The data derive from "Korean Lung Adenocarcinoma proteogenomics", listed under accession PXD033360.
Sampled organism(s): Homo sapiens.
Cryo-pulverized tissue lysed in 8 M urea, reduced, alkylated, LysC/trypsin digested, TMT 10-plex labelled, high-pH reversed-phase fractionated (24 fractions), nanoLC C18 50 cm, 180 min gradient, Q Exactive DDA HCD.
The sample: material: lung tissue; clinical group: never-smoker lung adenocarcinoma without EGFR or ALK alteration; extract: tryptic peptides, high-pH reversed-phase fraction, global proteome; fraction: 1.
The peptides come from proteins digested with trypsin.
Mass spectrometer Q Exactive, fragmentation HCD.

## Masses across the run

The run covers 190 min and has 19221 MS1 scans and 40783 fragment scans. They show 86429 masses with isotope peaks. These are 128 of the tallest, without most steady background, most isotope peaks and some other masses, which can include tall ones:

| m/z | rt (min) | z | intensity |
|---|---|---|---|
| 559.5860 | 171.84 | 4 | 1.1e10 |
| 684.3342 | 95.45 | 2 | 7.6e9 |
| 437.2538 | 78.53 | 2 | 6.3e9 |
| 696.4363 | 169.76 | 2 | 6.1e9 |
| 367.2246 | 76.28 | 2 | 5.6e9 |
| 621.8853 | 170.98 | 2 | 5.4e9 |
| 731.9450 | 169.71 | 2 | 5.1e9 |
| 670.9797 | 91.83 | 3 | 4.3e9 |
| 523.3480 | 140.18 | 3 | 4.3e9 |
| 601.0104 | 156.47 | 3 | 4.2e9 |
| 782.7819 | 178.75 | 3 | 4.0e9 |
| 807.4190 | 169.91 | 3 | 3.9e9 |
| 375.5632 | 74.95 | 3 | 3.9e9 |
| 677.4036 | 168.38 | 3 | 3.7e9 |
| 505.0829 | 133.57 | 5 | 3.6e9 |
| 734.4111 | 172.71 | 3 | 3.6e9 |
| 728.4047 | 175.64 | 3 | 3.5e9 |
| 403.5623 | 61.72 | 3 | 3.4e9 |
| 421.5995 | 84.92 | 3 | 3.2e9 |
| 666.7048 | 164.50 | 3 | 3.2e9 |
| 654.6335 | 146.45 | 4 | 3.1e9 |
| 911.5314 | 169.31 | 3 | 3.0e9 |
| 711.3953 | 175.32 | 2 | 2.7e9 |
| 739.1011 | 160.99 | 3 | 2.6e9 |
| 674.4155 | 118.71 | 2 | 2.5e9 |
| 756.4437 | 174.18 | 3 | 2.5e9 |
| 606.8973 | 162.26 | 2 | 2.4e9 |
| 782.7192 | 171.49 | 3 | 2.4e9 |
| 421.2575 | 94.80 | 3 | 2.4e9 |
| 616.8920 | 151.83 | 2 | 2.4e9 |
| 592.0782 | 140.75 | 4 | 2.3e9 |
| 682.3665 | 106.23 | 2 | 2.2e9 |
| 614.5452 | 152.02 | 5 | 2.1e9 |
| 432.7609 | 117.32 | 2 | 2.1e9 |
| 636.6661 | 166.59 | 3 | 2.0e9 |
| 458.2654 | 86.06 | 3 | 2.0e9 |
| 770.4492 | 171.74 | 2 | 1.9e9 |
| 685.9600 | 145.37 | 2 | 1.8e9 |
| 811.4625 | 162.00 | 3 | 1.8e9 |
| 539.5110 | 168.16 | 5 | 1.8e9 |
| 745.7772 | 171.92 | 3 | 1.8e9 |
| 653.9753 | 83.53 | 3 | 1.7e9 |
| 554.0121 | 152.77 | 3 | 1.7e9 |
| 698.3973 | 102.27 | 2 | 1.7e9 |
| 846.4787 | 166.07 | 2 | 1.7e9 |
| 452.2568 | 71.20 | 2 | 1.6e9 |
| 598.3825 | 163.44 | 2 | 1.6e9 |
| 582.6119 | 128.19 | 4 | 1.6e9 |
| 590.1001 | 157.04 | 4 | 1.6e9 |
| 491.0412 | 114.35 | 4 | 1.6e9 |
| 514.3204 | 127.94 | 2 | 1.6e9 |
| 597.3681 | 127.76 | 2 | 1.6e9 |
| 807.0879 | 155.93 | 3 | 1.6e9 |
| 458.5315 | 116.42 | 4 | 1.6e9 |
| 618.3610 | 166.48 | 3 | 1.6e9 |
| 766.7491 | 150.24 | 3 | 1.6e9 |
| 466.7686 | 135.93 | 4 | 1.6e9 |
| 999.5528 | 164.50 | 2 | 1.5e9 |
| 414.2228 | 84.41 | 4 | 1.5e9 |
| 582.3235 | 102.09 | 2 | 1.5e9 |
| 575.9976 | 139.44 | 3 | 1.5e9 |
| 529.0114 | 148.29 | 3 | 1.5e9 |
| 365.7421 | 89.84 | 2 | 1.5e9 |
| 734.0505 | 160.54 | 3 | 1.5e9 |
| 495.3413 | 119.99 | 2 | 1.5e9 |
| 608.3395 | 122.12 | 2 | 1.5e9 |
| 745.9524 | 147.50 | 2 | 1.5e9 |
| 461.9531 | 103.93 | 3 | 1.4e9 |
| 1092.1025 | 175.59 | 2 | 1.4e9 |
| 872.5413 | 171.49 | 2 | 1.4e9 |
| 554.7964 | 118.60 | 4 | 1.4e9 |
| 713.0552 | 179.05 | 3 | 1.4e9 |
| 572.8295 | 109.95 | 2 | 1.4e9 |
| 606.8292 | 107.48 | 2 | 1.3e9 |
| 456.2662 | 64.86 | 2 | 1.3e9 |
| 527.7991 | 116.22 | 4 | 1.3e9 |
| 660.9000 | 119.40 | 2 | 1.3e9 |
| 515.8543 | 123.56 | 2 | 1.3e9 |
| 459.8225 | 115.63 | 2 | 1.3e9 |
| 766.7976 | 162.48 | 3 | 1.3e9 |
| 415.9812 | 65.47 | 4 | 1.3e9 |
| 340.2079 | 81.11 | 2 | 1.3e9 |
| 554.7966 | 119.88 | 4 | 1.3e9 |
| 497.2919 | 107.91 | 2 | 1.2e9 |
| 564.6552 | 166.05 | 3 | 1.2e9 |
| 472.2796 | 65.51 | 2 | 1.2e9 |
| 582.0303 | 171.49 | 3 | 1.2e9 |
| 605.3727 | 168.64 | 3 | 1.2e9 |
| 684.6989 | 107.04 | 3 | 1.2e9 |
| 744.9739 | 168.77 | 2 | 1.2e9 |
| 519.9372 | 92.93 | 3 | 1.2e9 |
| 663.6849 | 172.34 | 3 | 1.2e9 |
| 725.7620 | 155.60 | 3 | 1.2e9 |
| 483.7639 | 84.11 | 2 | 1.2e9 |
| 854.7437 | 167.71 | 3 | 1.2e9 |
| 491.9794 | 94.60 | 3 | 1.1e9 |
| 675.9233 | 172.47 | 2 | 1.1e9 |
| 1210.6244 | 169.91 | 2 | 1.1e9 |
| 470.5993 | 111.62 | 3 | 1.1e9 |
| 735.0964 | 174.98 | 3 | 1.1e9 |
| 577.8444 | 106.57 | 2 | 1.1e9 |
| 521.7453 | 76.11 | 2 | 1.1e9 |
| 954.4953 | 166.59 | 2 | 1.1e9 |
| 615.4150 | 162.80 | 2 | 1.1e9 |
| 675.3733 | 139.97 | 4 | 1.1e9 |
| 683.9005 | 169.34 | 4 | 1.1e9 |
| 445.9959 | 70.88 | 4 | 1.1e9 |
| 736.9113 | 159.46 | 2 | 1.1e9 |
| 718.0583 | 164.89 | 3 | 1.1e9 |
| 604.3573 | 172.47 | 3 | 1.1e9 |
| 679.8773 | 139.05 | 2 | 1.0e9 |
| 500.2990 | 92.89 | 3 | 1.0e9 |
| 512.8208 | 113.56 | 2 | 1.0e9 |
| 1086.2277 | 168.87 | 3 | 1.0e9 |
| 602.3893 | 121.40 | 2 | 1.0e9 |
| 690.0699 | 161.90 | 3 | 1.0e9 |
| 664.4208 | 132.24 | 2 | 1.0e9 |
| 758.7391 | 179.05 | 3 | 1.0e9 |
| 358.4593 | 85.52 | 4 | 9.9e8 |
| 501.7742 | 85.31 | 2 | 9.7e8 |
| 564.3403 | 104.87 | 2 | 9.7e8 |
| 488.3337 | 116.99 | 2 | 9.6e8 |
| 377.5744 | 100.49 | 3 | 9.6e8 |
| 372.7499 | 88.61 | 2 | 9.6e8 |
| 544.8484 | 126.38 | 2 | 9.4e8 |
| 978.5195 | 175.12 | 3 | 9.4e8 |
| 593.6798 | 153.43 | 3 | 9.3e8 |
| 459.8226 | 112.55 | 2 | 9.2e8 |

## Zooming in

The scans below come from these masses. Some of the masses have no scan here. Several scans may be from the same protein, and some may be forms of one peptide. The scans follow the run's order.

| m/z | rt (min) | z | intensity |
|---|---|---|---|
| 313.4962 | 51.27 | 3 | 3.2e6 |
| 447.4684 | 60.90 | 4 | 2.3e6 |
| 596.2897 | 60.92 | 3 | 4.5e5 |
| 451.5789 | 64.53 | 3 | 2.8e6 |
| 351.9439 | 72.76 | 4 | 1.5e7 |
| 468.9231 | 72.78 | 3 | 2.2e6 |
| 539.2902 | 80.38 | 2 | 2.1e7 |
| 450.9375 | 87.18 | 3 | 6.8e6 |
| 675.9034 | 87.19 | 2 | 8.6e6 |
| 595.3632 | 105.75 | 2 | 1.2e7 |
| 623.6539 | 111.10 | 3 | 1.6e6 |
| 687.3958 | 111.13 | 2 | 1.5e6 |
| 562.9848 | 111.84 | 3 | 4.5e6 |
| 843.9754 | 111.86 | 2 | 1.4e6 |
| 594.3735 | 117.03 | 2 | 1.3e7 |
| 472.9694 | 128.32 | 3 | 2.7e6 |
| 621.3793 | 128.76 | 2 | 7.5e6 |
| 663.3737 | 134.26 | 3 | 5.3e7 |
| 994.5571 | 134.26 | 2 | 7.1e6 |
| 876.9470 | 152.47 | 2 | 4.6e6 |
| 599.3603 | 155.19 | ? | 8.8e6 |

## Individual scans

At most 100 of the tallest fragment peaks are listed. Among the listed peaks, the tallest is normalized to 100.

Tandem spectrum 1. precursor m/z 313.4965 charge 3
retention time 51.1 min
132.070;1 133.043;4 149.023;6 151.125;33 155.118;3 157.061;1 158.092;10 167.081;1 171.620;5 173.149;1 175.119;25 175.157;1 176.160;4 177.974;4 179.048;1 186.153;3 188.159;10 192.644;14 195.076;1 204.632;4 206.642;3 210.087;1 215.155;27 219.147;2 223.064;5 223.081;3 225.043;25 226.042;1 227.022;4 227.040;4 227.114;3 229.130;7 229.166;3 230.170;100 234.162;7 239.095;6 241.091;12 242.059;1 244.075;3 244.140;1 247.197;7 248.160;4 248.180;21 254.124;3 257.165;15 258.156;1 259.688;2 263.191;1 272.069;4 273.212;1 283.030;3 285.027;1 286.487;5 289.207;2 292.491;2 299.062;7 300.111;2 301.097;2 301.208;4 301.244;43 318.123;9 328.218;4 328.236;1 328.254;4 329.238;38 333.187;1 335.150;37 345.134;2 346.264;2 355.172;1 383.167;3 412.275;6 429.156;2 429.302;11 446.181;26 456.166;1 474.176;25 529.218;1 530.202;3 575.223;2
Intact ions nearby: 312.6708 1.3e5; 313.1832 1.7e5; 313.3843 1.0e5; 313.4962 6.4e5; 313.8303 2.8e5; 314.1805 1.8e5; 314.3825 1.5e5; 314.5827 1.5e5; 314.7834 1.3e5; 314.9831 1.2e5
Assignments: none made
Peptide: no confident match

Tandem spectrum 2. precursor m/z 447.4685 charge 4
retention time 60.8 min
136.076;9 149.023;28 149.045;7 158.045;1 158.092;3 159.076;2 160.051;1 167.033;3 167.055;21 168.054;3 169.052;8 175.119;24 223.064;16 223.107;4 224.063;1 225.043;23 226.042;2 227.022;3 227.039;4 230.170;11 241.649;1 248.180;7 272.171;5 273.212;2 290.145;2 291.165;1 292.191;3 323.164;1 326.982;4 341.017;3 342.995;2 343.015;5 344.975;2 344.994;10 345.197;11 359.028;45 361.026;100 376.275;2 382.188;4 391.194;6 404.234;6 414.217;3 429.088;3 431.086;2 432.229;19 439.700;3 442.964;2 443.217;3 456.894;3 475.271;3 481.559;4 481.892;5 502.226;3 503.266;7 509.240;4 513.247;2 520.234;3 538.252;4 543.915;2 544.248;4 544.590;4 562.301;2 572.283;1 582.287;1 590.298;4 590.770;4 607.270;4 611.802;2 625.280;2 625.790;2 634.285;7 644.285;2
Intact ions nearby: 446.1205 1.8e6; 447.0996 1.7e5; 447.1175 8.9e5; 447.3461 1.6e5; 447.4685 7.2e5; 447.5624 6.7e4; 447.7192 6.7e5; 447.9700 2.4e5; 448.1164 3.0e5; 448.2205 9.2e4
Assignments:
136.08: imm(Y)
158.09: y1-NH3
175.12: y1
230.17: whole tag
290.15: y2
345.20: b1
382.19: y6++
391.19: y3
404.23: a2
414.22: b2-H2O
432.23: b2
439.70: y7++
442.96: parent-H2O++++
443.22: parent-H2O++++ M+1
475.27: a3
481.56: y12+++
481.89: y12+++ M+1
502.23: y4-H2O
503.27: b3
509.24: y8-NH3++
520.23: y4
538.25: b12+++
562.30: a4
572.28: b4-H2O
582.29: b8-NH3++
590.30: b4
590.77: y9-NH3++
607.27: y5
634.29: y10-NH3++
Peptide: [TMT6plex]-DSASYRDRSETDR
Reliability: almost certain
Source protein: Probable ATP-dependent RNA helicase DDX17 (DDX17, Q92841)

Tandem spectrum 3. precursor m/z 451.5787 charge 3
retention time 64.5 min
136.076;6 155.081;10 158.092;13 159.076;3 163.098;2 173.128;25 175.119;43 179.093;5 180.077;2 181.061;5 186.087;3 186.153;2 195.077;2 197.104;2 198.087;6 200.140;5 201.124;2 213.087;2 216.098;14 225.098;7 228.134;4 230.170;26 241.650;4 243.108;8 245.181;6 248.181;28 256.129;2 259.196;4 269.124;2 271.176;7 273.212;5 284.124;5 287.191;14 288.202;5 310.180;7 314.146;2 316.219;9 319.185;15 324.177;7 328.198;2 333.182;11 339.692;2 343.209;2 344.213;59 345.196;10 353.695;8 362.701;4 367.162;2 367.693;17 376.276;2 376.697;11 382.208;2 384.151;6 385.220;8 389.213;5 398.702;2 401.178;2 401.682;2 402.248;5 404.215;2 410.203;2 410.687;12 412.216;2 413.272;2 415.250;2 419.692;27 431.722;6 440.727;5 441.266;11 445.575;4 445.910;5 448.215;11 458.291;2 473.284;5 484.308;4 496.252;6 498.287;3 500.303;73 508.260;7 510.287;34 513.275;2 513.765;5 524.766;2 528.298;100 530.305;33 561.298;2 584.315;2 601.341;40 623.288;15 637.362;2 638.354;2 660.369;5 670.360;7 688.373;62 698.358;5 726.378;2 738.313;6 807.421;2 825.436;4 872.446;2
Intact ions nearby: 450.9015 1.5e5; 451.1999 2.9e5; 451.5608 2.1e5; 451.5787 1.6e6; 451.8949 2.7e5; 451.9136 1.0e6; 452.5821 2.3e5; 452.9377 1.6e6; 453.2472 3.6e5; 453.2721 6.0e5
Assignments:
155.08: GP internal
158.09: y1-NH3
159.08: SA internal
175.12: y1
186.09: AN internal
197.10: SH-CO internal
198.09: SAG-H2O internal
200.14: NL-CO internal
216.10: SAG internal
225.10: SH internal
228.13: NL internal
230.17: whole tag
243.11: GAN internal
259.20: a1
271.18: y2-NH3
287.19: b1
288.20: y2
314.15: AGAN internal
316.22: a2
324.18: b5-H2O++
333.18: b5++
344.21: b2
367.69: b6-H2O++
376.70: b6++
385.22: y3-NH3
402.25: y3
404.22: y8-H2O++
412.22: b7++
413.27: a3
431.72: b8-H2O++
440.73: b8++
441.27: b3
445.58: parent-H2O+++
445.91: parent-H2O+++ M+1
473.28: y4
496.25: y10-H2O++
500.30: a4
510.29: b4-H2O
513.28: y5-NH3
524.77: y11-H2O++
528.30: b4
530.31: y5
584.32: y6-NH3
601.34: y6
670.36: y7-H2O
688.37: y7
807.42: y8-H2O
825.44: y8
Peptide: [TMT6plex]-GGPSHSAGANLR
Reliability: almost certain
Source protein: tRNA endonuclease ANKZF1 (ANKZF1, Q9H8Y5)

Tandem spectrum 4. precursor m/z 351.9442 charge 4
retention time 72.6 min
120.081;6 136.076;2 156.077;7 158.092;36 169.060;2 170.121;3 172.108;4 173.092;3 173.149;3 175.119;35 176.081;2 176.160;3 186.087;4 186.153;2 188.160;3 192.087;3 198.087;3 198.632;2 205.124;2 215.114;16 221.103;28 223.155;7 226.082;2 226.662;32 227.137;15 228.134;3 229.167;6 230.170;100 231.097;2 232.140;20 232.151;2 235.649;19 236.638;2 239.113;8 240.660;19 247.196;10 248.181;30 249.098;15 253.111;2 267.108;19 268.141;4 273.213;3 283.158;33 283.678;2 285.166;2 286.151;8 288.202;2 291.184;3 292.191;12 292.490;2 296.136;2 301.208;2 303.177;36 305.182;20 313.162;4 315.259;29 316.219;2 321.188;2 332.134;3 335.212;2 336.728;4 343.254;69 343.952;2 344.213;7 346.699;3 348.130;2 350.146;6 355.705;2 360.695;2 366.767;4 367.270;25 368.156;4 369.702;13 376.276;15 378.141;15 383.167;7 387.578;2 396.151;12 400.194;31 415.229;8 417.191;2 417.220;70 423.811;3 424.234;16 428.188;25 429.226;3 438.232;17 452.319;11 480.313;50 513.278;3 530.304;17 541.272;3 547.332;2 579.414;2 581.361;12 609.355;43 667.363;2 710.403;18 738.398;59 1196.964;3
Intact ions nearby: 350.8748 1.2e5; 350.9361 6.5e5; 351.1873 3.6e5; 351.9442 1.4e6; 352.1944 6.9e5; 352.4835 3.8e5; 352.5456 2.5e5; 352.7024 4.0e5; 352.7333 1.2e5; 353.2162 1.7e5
Assignments:
158.09: y1-NH3
175.12: y1
186.09: NA internal
215.11: y2-NH3
228.13: IN internal
230.17: whole tag
232.14: y2
239.11: HE-CO internal
240.66: b2++
249.10: HE-H2O internal
267.11: HE internal
285.17: y3-H2O
286.15: y3-NH3
292.49: b5+++
303.18: y3
305.18: b3++
315.26: a1
343.25: b1
360.70: b4-H2O++
369.70: b4++
378.14: HEE-H2O internal
396.15: HEE internal
400.19: y4-NH3
417.22: y4
429.23: b5-H2O++
438.23: b5++
452.32: a2
480.31: b2
513.28: y5-NH3
530.30: y5
581.36: a3
609.36: b3
667.36: y6
710.40: a4
738.40: b4
Peptide: [TMT6plex]-LHEEHINAGR
Reliability: almost certain
Source protein: Syntaxin-17 (STX17, P56962)

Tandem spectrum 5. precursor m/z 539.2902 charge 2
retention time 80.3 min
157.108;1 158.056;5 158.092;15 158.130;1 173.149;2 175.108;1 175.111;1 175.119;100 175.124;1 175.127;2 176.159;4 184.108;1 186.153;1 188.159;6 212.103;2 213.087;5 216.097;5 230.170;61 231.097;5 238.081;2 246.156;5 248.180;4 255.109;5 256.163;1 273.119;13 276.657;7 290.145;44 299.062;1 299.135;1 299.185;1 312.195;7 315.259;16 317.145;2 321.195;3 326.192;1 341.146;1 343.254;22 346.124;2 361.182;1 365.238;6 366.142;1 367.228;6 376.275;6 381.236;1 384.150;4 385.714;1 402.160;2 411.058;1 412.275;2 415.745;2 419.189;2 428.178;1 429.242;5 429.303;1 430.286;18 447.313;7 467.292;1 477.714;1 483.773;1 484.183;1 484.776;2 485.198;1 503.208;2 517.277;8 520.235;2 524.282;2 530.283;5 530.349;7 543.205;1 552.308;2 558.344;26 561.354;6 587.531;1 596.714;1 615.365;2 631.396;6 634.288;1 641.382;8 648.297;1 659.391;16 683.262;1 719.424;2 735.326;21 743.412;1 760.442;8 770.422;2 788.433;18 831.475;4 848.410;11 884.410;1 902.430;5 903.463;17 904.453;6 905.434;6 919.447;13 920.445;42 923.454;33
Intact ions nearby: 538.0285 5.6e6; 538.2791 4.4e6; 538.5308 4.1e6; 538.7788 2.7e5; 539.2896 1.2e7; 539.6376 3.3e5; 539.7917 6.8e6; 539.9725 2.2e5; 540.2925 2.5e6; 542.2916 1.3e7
Assignments:
157.11: y1-H2O
158.09: y1-NH3
175.12: y1
213.09: TE-H2O internal
216.10: SQ internal
230.17: whole tag
231.10: TE internal
273.12: y2-NH3
290.15: y2
299.14: SQT-H2O internal
315.26: a1
317.15: SQT internal
343.25: b1
346.12: TED internal
402.16: y3-NH3
412.28: b2-H2O
419.19: y3
430.29: b2
503.21: y4-NH3
520.24: y4
530.28: parent-H2O++
530.35: a3
558.34: b3
631.40: a4
641.38: b4-H2O
648.30: y5
659.39: b4
735.33: y6
760.44: a5
770.42: b5-H2O
788.43: b5
903.46: b6
Peptide: [TMT6plex]-LSQTEDR
Reliability: almost certain
Source protein: Disks large homolog 1 (DLG1, Q12959)

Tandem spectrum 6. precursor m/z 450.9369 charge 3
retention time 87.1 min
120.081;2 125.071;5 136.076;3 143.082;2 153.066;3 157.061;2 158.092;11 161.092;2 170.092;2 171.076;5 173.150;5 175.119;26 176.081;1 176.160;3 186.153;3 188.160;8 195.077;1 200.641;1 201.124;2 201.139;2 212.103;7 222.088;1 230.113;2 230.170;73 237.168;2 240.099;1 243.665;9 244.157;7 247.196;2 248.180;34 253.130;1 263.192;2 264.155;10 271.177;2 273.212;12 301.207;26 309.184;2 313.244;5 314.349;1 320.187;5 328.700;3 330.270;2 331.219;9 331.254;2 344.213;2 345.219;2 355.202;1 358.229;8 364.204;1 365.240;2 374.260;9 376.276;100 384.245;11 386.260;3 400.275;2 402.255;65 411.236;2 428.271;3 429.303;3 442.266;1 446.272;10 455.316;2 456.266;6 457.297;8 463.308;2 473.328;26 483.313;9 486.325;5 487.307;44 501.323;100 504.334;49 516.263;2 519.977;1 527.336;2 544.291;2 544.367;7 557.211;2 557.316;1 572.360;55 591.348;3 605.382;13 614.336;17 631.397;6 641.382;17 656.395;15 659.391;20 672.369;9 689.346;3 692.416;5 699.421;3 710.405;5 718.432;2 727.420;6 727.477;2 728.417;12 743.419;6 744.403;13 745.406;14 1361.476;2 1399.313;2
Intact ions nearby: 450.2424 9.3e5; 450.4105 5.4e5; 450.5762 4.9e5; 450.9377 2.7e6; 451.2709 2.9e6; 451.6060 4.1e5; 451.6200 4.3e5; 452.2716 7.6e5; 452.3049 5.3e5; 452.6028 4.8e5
Assignments:
201.12: TV internal
212.10: TQ-H2O internal
230.11: TQ internal
230.17: whole tag
244.16: y2-NH3++
273.21: a1
301.21: b1
374.26: a2
376.28: y1
384.25: b2-H2O
402.26: b2
473.33: a3
483.31: b3-H2O
486.33: y2-H2O
487.31: y2-NH3
501.32: b3
504.33: y2
544.37: a4
572.36: b4
605.38: y3
631.40: a5
641.38: b5-H2O
659.39: b5
692.42: y4
728.42: b6-H2O
Peptide: [TMT6plex]-ATVASSTQK[TMT6plex]
Reliability: almost certain
Source protein: Septin-9 (SEPTIN9, Q9UHD8)

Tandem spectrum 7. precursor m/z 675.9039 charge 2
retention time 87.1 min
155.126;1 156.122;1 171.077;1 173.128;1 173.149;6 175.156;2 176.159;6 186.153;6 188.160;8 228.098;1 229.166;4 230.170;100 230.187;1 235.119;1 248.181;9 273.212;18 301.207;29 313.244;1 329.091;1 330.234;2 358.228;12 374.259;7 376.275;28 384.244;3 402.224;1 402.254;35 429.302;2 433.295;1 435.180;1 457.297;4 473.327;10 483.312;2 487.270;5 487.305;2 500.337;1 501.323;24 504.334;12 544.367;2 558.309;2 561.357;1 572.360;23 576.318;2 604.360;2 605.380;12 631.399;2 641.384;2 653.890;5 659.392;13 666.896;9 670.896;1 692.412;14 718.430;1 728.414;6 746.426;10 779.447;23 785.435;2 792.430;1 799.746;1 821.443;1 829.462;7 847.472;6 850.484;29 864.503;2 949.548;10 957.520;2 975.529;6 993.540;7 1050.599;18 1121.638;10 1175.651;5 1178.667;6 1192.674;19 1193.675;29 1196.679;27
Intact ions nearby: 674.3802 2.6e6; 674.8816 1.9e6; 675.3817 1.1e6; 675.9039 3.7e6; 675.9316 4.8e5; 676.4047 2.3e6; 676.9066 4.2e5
Same neutral mass as scan 6, at another charge and at about the same time. Shared peaks include scan 6's b2, b3, b4, b5, y1, y2, y3 and y4.
Assignments:
230.17: whole tag
273.21: a1
301.21: b1
374.26: a2
376.28: y1
384.24: b2-H2O
402.25: b2
473.33: a3
483.31: b3-H2O
487.31: y2-NH3
501.32: b3
504.33: y2
544.37: a4
572.36: b4
605.38: y3
631.40: a5
641.38: b5-H2O
659.39: b5
666.90: parent-H2O++
692.41: y4
718.43: a6
728.41: b6-H2O
746.43: b6
779.45: y5
829.46: b7-H2O
847.47: b7
850.48: y6
949.55: y7
957.52: b8-H2O
975.53: b8
1050.60: y8
Peptide: [TMT6plex]-ATVASSTQK[TMT6plex]
Reliability: almost certain
Source protein: Septin-9 (SEPTIN9, Q9UHD8)

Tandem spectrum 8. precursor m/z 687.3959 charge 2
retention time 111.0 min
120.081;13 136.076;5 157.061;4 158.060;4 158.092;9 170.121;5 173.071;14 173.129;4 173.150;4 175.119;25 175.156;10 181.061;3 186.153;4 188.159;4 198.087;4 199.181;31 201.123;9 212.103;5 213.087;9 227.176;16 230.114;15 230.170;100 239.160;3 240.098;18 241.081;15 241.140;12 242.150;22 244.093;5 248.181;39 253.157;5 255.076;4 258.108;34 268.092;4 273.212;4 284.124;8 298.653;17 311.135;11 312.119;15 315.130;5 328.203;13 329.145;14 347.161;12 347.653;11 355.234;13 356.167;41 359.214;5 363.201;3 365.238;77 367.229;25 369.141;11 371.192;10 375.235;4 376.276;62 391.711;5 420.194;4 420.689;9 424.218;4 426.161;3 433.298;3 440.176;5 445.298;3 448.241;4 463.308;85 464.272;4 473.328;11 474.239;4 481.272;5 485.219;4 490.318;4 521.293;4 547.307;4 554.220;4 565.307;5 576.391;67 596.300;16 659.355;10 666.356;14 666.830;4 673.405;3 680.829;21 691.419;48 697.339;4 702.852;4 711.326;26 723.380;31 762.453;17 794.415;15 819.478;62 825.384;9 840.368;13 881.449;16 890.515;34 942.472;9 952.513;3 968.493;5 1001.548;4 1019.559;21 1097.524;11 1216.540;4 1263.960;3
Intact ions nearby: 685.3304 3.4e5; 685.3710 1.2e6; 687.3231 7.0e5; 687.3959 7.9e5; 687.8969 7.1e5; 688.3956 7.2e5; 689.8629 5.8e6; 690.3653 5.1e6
Assignments:
199.18: a2
227.18: b2
230.17: whole tag
240.10: EAG-H2O internal
244.09: GAD internal
258.11: EAG internal
311.14: QEA-H2O internal
315.13: AGAD internal
329.15: QEA internal
355.23: b3
371.19: LQE internal
376.28: y1
445.30: y2-H2O
463.31: y2
565.31: y9-H2O++
576.39: y3
673.41: y4-H2O
691.42: y4
762.45: y5
819.48: y6
890.52: y7
1001.55: y8-H2O
1019.56: y8
Peptide: ILQEAGADISK[TMT6plex]
Reliability: almost certain
Source protein: N-acetyltaurine hydrolase (PTER, Q96BW5)

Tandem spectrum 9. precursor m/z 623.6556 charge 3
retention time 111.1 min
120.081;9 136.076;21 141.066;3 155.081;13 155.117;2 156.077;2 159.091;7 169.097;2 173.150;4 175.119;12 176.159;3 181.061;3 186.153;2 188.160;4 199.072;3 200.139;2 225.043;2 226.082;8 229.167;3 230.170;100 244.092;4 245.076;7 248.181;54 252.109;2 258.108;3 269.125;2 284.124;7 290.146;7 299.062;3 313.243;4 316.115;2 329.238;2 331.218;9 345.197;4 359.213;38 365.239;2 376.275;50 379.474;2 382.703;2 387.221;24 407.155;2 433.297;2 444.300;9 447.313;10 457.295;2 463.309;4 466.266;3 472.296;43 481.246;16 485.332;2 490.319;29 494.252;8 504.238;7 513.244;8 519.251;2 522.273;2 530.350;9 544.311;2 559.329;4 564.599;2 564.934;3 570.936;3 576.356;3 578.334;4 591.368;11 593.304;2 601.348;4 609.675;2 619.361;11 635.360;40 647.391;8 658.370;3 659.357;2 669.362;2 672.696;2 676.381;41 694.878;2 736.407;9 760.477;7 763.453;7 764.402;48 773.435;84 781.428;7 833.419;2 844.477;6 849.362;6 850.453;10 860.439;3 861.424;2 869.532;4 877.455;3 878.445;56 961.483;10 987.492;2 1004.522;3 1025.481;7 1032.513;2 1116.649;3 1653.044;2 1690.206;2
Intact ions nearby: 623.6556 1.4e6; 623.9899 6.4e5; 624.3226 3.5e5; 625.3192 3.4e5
Assignments:
136.08: imm(Y)
155.08: PG internal
169.10: AP internal
226.08: EN-H2O internal
230.17: whole tag
244.09: EN internal
284.12: PGE internal
331.22: a1
359.21: b1
376.28: y1
387.22: y5++
407.16: YEN internal
444.30: a2
472.30: b2
490.32: y2
601.35: y3-H2O
619.36: y3
635.36: b3
658.37: y4-H2O
659.36: y4-NH3
676.38: y4
736.41: a4
764.40: b4
773.44: y5
844.48: y6
850.45: a5
860.44: b5-H2O
861.42: b5-NH3
878.45: b5
961.48: b6-CH4SO
1025.48: b6
1032.51: b7-CH4SO
Peptide: [TMT6plex]-EIYENM[Oxidation]APGENK[TMT6plex]
Reliability: almost certain
Source protein: 26S proteasome non-ATPase regulatory subunit 2 (PSMD2, Q13200)

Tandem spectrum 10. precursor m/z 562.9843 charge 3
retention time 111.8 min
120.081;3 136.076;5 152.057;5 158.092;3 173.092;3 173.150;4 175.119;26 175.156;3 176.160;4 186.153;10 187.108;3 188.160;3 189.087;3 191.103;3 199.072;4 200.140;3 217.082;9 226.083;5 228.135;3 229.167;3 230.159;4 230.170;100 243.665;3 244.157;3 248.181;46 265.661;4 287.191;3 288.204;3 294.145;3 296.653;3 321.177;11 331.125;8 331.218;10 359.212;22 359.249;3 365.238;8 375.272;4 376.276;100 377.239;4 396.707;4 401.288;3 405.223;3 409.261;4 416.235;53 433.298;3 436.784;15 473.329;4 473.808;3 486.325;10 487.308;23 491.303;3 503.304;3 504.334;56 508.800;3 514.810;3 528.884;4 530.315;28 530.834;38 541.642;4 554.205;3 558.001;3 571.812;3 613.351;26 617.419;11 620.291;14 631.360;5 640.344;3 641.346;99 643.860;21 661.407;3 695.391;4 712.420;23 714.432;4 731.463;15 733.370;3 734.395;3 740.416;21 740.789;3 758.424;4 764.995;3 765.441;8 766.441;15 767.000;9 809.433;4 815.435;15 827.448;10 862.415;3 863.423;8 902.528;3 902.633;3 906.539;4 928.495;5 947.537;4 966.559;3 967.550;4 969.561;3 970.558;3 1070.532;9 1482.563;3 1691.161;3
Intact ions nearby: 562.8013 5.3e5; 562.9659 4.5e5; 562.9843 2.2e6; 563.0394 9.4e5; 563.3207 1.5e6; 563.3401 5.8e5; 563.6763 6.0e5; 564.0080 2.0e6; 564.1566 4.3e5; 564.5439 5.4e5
Assignments:
187.11: VS internal
189.09: SE-CO internal
199.07: SE-H2O internal
200.14: QV-CO internal
217.08: SE internal
228.14: QV internal
230.17: whole tag
244.16: y2-NH3++
331.13: SEN internal
331.22: a1
359.21: b1
359.25: y1-NH3
376.28: y1
416.24: b2
486.33: y2-H2O
487.31: y2-NH3
504.33: y2
613.35: a4
617.42: y3
641.35: b4
712.42: a5
714.43: y4-NH3
731.46: y4
740.42: b5
809.43: b6-H2O
827.45: b6
947.54: y6
1070.53: b8
Peptide: [TMT6plex]-EGPQVSENLQK[TMT6plex]
Reliability: almost certain
Source protein: Nuclear receptor coactivator 7 (NCOA7, Q8NI08)

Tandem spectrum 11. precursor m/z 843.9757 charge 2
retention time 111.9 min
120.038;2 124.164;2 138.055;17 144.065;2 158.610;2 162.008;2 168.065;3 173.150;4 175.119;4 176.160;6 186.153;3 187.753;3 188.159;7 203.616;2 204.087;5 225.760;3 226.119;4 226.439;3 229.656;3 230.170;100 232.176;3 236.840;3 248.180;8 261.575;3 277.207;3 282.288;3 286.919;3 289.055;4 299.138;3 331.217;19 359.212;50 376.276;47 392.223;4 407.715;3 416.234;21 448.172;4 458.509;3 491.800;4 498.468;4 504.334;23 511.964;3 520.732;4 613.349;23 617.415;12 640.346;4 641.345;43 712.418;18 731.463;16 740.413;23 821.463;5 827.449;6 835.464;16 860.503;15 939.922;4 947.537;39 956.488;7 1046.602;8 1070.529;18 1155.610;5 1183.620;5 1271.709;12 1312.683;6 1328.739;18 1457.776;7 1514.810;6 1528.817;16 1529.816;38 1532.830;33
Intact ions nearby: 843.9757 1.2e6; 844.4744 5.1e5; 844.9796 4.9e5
The same neutral mass as scan 10, in a different charge state and at about the same time. The peaks in common include that scan's b5, b6, b8, y1, y2, y3, y4 and y6.
Assignments:
226.12: PQ internal
230.17: whole tag
331.22: a1
359.21: b1
376.28: y1
416.23: b2
504.33: y2
613.35: a4
617.42: y3
641.35: b4
712.42: a5
731.46: y4
740.41: b5
827.45: b6
835.46: parent-NH3++
860.50: y5
947.54: y6
956.49: b7
1046.60: y7
1070.53: b8
1183.62: b9
1271.71: y9
1328.74: y10
Peptide: [TMT6plex]-EGPQVSENLQK[TMT6plex]
Reliability: almost certain
Source protein: Nuclear receptor coactivator 7 (NCOA7, Q8NI08)

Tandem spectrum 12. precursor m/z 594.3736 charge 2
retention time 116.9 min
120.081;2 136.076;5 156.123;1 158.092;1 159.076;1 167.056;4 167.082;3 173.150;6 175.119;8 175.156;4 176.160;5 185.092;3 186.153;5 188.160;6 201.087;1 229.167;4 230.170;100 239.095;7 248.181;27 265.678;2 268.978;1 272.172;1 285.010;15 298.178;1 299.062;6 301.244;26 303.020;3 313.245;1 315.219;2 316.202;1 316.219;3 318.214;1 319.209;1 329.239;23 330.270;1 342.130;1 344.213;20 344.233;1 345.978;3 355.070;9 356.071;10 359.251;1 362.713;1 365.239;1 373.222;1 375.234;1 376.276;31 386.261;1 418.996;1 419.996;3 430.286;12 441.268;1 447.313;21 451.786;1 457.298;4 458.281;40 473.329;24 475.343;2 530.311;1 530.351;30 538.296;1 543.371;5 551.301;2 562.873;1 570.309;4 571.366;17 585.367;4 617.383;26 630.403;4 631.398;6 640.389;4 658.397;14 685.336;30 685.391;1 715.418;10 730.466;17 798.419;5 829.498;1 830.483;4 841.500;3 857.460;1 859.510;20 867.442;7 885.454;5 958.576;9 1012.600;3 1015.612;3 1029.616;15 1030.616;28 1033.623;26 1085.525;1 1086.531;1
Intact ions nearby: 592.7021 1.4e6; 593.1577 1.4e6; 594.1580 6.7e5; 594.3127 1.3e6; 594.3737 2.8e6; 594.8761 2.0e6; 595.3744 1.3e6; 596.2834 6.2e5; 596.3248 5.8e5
Assignments:
230.17: whole tag
301.24: a1
329.24: b1
359.25: y1-NH3
376.28: y1
430.29: a2
458.28: b2
473.33: y2
530.35: y3
543.37: a3
571.37: b3
585.37: parent-H2O++
617.38: y4
630.40: a4
640.39: b4-H2O
658.40: b4
715.42: b5
730.47: y5
841.50: y6-H2O
859.51: y6
Peptide: [TMT6plex]-VELSGPK[TMT6plex]
Reliability: almost certain
Source protein: Septin-9 (SEPTIN9, Q9UHD8)

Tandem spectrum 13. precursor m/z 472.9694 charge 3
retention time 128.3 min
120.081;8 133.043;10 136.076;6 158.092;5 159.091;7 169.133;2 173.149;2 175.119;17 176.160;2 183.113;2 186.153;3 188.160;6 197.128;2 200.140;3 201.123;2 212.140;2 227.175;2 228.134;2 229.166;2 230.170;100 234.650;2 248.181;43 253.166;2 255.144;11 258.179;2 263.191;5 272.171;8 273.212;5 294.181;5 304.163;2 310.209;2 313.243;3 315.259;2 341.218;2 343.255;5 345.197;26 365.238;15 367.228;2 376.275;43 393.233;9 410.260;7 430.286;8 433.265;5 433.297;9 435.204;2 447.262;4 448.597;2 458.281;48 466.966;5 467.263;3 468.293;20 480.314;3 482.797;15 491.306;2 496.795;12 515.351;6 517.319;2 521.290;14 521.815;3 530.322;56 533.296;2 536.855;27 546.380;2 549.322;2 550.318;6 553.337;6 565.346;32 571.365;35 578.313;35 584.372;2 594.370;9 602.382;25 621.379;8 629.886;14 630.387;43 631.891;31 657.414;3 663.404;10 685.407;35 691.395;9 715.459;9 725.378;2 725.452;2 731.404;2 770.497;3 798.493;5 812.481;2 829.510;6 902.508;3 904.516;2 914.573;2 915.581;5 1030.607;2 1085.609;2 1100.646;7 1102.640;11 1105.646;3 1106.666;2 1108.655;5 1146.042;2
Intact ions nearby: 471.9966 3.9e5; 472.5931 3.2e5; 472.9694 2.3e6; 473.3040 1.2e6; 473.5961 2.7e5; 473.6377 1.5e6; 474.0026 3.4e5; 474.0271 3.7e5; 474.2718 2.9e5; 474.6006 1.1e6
Assignments:
230.17: whole tag
258.18: y2-NH3++
310.21: y3++
341.22: LLN internal
345.20: b1
376.28: y1
430.29: a2
458.28: b2
466.97: parent-H2O+++
480.31: y6++
515.35: y2-NH3
536.86: y7++
571.37: b3
602.38: y3-NH3
657.41: a4
685.41: b4
715.46: y4-NH3
770.50: a5
798.49: b5
829.51: y5-NH3
Peptide: [TMT6plex]-DLLNLSRK[TMT6plex]
Reliability: more likely than not
Source protein: Proline-serine-threonine phosphatase-interacting protein 2 (PSTPIP2, Q9H939), if the peptide is right

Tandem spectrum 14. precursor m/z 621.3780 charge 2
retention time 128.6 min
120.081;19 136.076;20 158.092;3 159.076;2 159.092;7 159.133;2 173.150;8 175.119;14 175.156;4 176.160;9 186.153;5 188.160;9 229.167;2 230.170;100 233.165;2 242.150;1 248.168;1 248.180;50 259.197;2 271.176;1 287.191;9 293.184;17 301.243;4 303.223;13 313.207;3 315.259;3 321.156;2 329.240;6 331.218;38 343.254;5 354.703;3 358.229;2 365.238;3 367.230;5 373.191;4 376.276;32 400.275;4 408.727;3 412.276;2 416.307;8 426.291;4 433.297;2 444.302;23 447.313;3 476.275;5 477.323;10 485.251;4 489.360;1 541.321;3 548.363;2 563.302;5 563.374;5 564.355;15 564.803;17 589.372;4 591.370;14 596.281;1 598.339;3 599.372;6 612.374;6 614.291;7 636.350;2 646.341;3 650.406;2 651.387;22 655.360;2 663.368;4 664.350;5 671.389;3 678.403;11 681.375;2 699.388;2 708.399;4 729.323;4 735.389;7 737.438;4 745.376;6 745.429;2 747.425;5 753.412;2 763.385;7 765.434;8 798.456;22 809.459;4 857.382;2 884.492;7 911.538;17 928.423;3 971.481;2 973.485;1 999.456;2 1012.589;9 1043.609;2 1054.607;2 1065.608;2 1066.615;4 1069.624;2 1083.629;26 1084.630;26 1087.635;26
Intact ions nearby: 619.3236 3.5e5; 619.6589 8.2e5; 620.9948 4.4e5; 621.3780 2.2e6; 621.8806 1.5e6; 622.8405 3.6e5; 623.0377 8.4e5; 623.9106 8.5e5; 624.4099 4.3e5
Assignments:
120.08: imm(F)
230.17: whole tag
303.22: a1
331.22: b1
376.28: y1
416.31: a2
426.29: b2-H2O
444.30: b2
477.32: y2
563.37: a3
564.36: y3
591.37: b3
612.37: parent-H2O++
650.41: a4
651.39: y4
678.40: b4
737.44: a5
747.43: b5-H2O
765.43: b5
798.46: y5
911.54: y6
Peptide: [TMT6plex]-TLFSSTK[TMT6plex]
Reliability: less likely
Alternatives: [TMT6plex]-TLSFSTK[TMT6plex], less likely
The order of two neighbouring residues is in doubt.

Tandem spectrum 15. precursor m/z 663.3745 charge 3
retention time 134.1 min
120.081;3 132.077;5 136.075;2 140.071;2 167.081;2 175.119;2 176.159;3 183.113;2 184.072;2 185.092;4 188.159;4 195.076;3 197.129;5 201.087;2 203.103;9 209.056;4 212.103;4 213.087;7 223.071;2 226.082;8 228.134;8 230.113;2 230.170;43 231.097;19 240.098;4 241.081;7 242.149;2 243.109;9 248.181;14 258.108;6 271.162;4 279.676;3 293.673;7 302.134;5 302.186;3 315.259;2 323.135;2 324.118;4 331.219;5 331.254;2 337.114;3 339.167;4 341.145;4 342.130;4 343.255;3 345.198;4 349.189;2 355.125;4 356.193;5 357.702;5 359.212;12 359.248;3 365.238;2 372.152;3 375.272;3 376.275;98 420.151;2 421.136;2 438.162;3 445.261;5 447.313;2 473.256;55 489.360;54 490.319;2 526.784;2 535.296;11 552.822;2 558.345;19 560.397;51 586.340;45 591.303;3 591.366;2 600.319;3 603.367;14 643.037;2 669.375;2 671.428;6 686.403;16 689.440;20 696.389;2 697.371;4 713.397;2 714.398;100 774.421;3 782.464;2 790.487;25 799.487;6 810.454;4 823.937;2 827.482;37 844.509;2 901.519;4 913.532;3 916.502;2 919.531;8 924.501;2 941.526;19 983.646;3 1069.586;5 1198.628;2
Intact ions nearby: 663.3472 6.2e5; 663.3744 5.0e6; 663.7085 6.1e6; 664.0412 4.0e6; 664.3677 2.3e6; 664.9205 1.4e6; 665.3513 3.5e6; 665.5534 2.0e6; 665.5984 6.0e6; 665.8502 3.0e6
Assignments:
201.09: EA internal
203.10: ET-CO internal
213.09: ET-H2O internal
228.13: NL internal
230.11: QE-CO internal
230.17: whole tag
231.10: ET internal
240.10: QE-H2O internal
242.15: LQ internal
243.11: NQ internal
258.11: QE internal
302.13: TEA internal
331.22: a1
356.19: NLQ internal
359.21: b1
359.25: y1-NH3
372.15: NQE internal
376.28: y1
445.26: a2
473.26: b2
489.36: y2
558.35: a3
560.40: y3
586.34: b3
671.43: y4-H2O
686.40: a4
689.44: y4
696.39: b4-H2O
697.37: b4-NH3
714.40: b4
790.49: y5
799.49: a5
810.45: b5-NH3
827.48: b5
901.52: y6-H2O
913.53: a6
919.53: y6
924.50: b6-NH3
941.53: b6
1069.59: b7
1198.63: b8
Peptide: [TMT6plex]-ENLQLNQETEAIK[TMT6plex]
Reliability: almost certain
Source protein: N-acetyltaurine hydrolase (PTER, Q96BW5)

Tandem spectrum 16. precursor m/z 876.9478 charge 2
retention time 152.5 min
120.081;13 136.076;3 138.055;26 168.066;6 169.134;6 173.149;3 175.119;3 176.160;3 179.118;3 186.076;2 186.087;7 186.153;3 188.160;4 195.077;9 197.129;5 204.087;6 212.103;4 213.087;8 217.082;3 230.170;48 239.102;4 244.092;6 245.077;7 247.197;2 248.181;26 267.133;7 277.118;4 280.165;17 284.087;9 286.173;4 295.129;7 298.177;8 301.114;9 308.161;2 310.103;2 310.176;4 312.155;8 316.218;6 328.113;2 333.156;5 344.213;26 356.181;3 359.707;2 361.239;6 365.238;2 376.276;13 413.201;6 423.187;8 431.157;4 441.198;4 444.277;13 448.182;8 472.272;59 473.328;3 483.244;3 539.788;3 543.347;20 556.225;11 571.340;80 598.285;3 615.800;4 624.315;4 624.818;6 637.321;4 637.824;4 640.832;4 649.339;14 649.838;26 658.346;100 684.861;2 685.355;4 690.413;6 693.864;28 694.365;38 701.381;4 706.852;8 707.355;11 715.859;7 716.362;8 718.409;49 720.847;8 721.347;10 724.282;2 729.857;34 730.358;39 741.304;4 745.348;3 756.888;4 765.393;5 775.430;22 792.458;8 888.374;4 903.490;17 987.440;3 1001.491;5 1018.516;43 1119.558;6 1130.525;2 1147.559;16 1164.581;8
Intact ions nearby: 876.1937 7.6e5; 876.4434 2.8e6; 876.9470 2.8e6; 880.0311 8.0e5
Assignments: none made
Peptide: not identified

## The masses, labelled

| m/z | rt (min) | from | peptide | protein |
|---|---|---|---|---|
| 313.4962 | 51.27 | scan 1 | no label | - |
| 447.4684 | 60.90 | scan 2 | [TMT6plex]-DSASYRDRSETDR | DDX17 |
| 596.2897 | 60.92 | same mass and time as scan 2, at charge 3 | [TMT6plex]-DSASYRDRSETDR | DDX17 |
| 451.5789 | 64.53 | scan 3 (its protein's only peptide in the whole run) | [TMT6plex]-GGPSHSAGANLR | ANKZF1 (rests on one peptide) |
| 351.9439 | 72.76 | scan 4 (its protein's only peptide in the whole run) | [TMT6plex]-LHEEHINAGR | STX17 (rests on one peptide) |
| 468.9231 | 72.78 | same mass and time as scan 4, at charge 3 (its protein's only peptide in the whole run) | [TMT6plex]-LHEEHINAGR | STX17 (rests on one peptide) |
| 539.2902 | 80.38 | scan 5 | [TMT6plex]-LSQTEDR | DLG1 |
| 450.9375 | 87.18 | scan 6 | [TMT6plex]-ATVASSTQK[TMT6plex] | SEPTIN9 |
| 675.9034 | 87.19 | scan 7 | [TMT6plex]-ATVASSTQK[TMT6plex] | SEPTIN9 |
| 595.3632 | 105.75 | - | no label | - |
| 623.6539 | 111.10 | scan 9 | [TMT6plex]-EIYENM[Oxidation]APGENK[TMT6plex] | PSMD2 |
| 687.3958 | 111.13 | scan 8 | ILQEAGADISK[TMT6plex] | PTER |
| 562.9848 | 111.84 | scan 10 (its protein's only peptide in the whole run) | [TMT6plex]-EGPQVSENLQK[TMT6plex] | NCOA7 (rests on one peptide) |
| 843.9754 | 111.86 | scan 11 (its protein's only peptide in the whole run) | [TMT6plex]-EGPQVSENLQK[TMT6plex] | NCOA7 (rests on one peptide) |
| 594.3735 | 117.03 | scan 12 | [TMT6plex]-VELSGPK[TMT6plex] | SEPTIN9 |
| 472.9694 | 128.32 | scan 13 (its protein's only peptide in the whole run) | [TMT6plex]-DLLNLSRK[TMT6plex] (uncertain) | PSTPIP2, if the peptide is right (rests on one peptide) |
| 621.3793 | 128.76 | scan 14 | [TMT6plex]-TLFSSTK[TMT6plex] (only a guess) | - |
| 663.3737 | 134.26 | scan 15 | [TMT6plex]-ENLQLNQETEAIK[TMT6plex] | PTER |
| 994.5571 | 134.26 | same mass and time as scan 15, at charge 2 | [TMT6plex]-ENLQLNQETEAIK[TMT6plex] | PTER |
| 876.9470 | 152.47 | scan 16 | no label | - |
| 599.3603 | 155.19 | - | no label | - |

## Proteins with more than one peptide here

- Scans 6, 7 and 12: 2 peptides of Septin-9 (SEPTIN9, Q9UHD8). These scans cover residues 54-62 and 93-99 of its 586 residues.
- Scans 8 and 15: 2 peptides of N-acetyltaurine hydrolase (PTER, Q96BW5). These scans cover residues 69-81 and 215-225 of its 349 residues.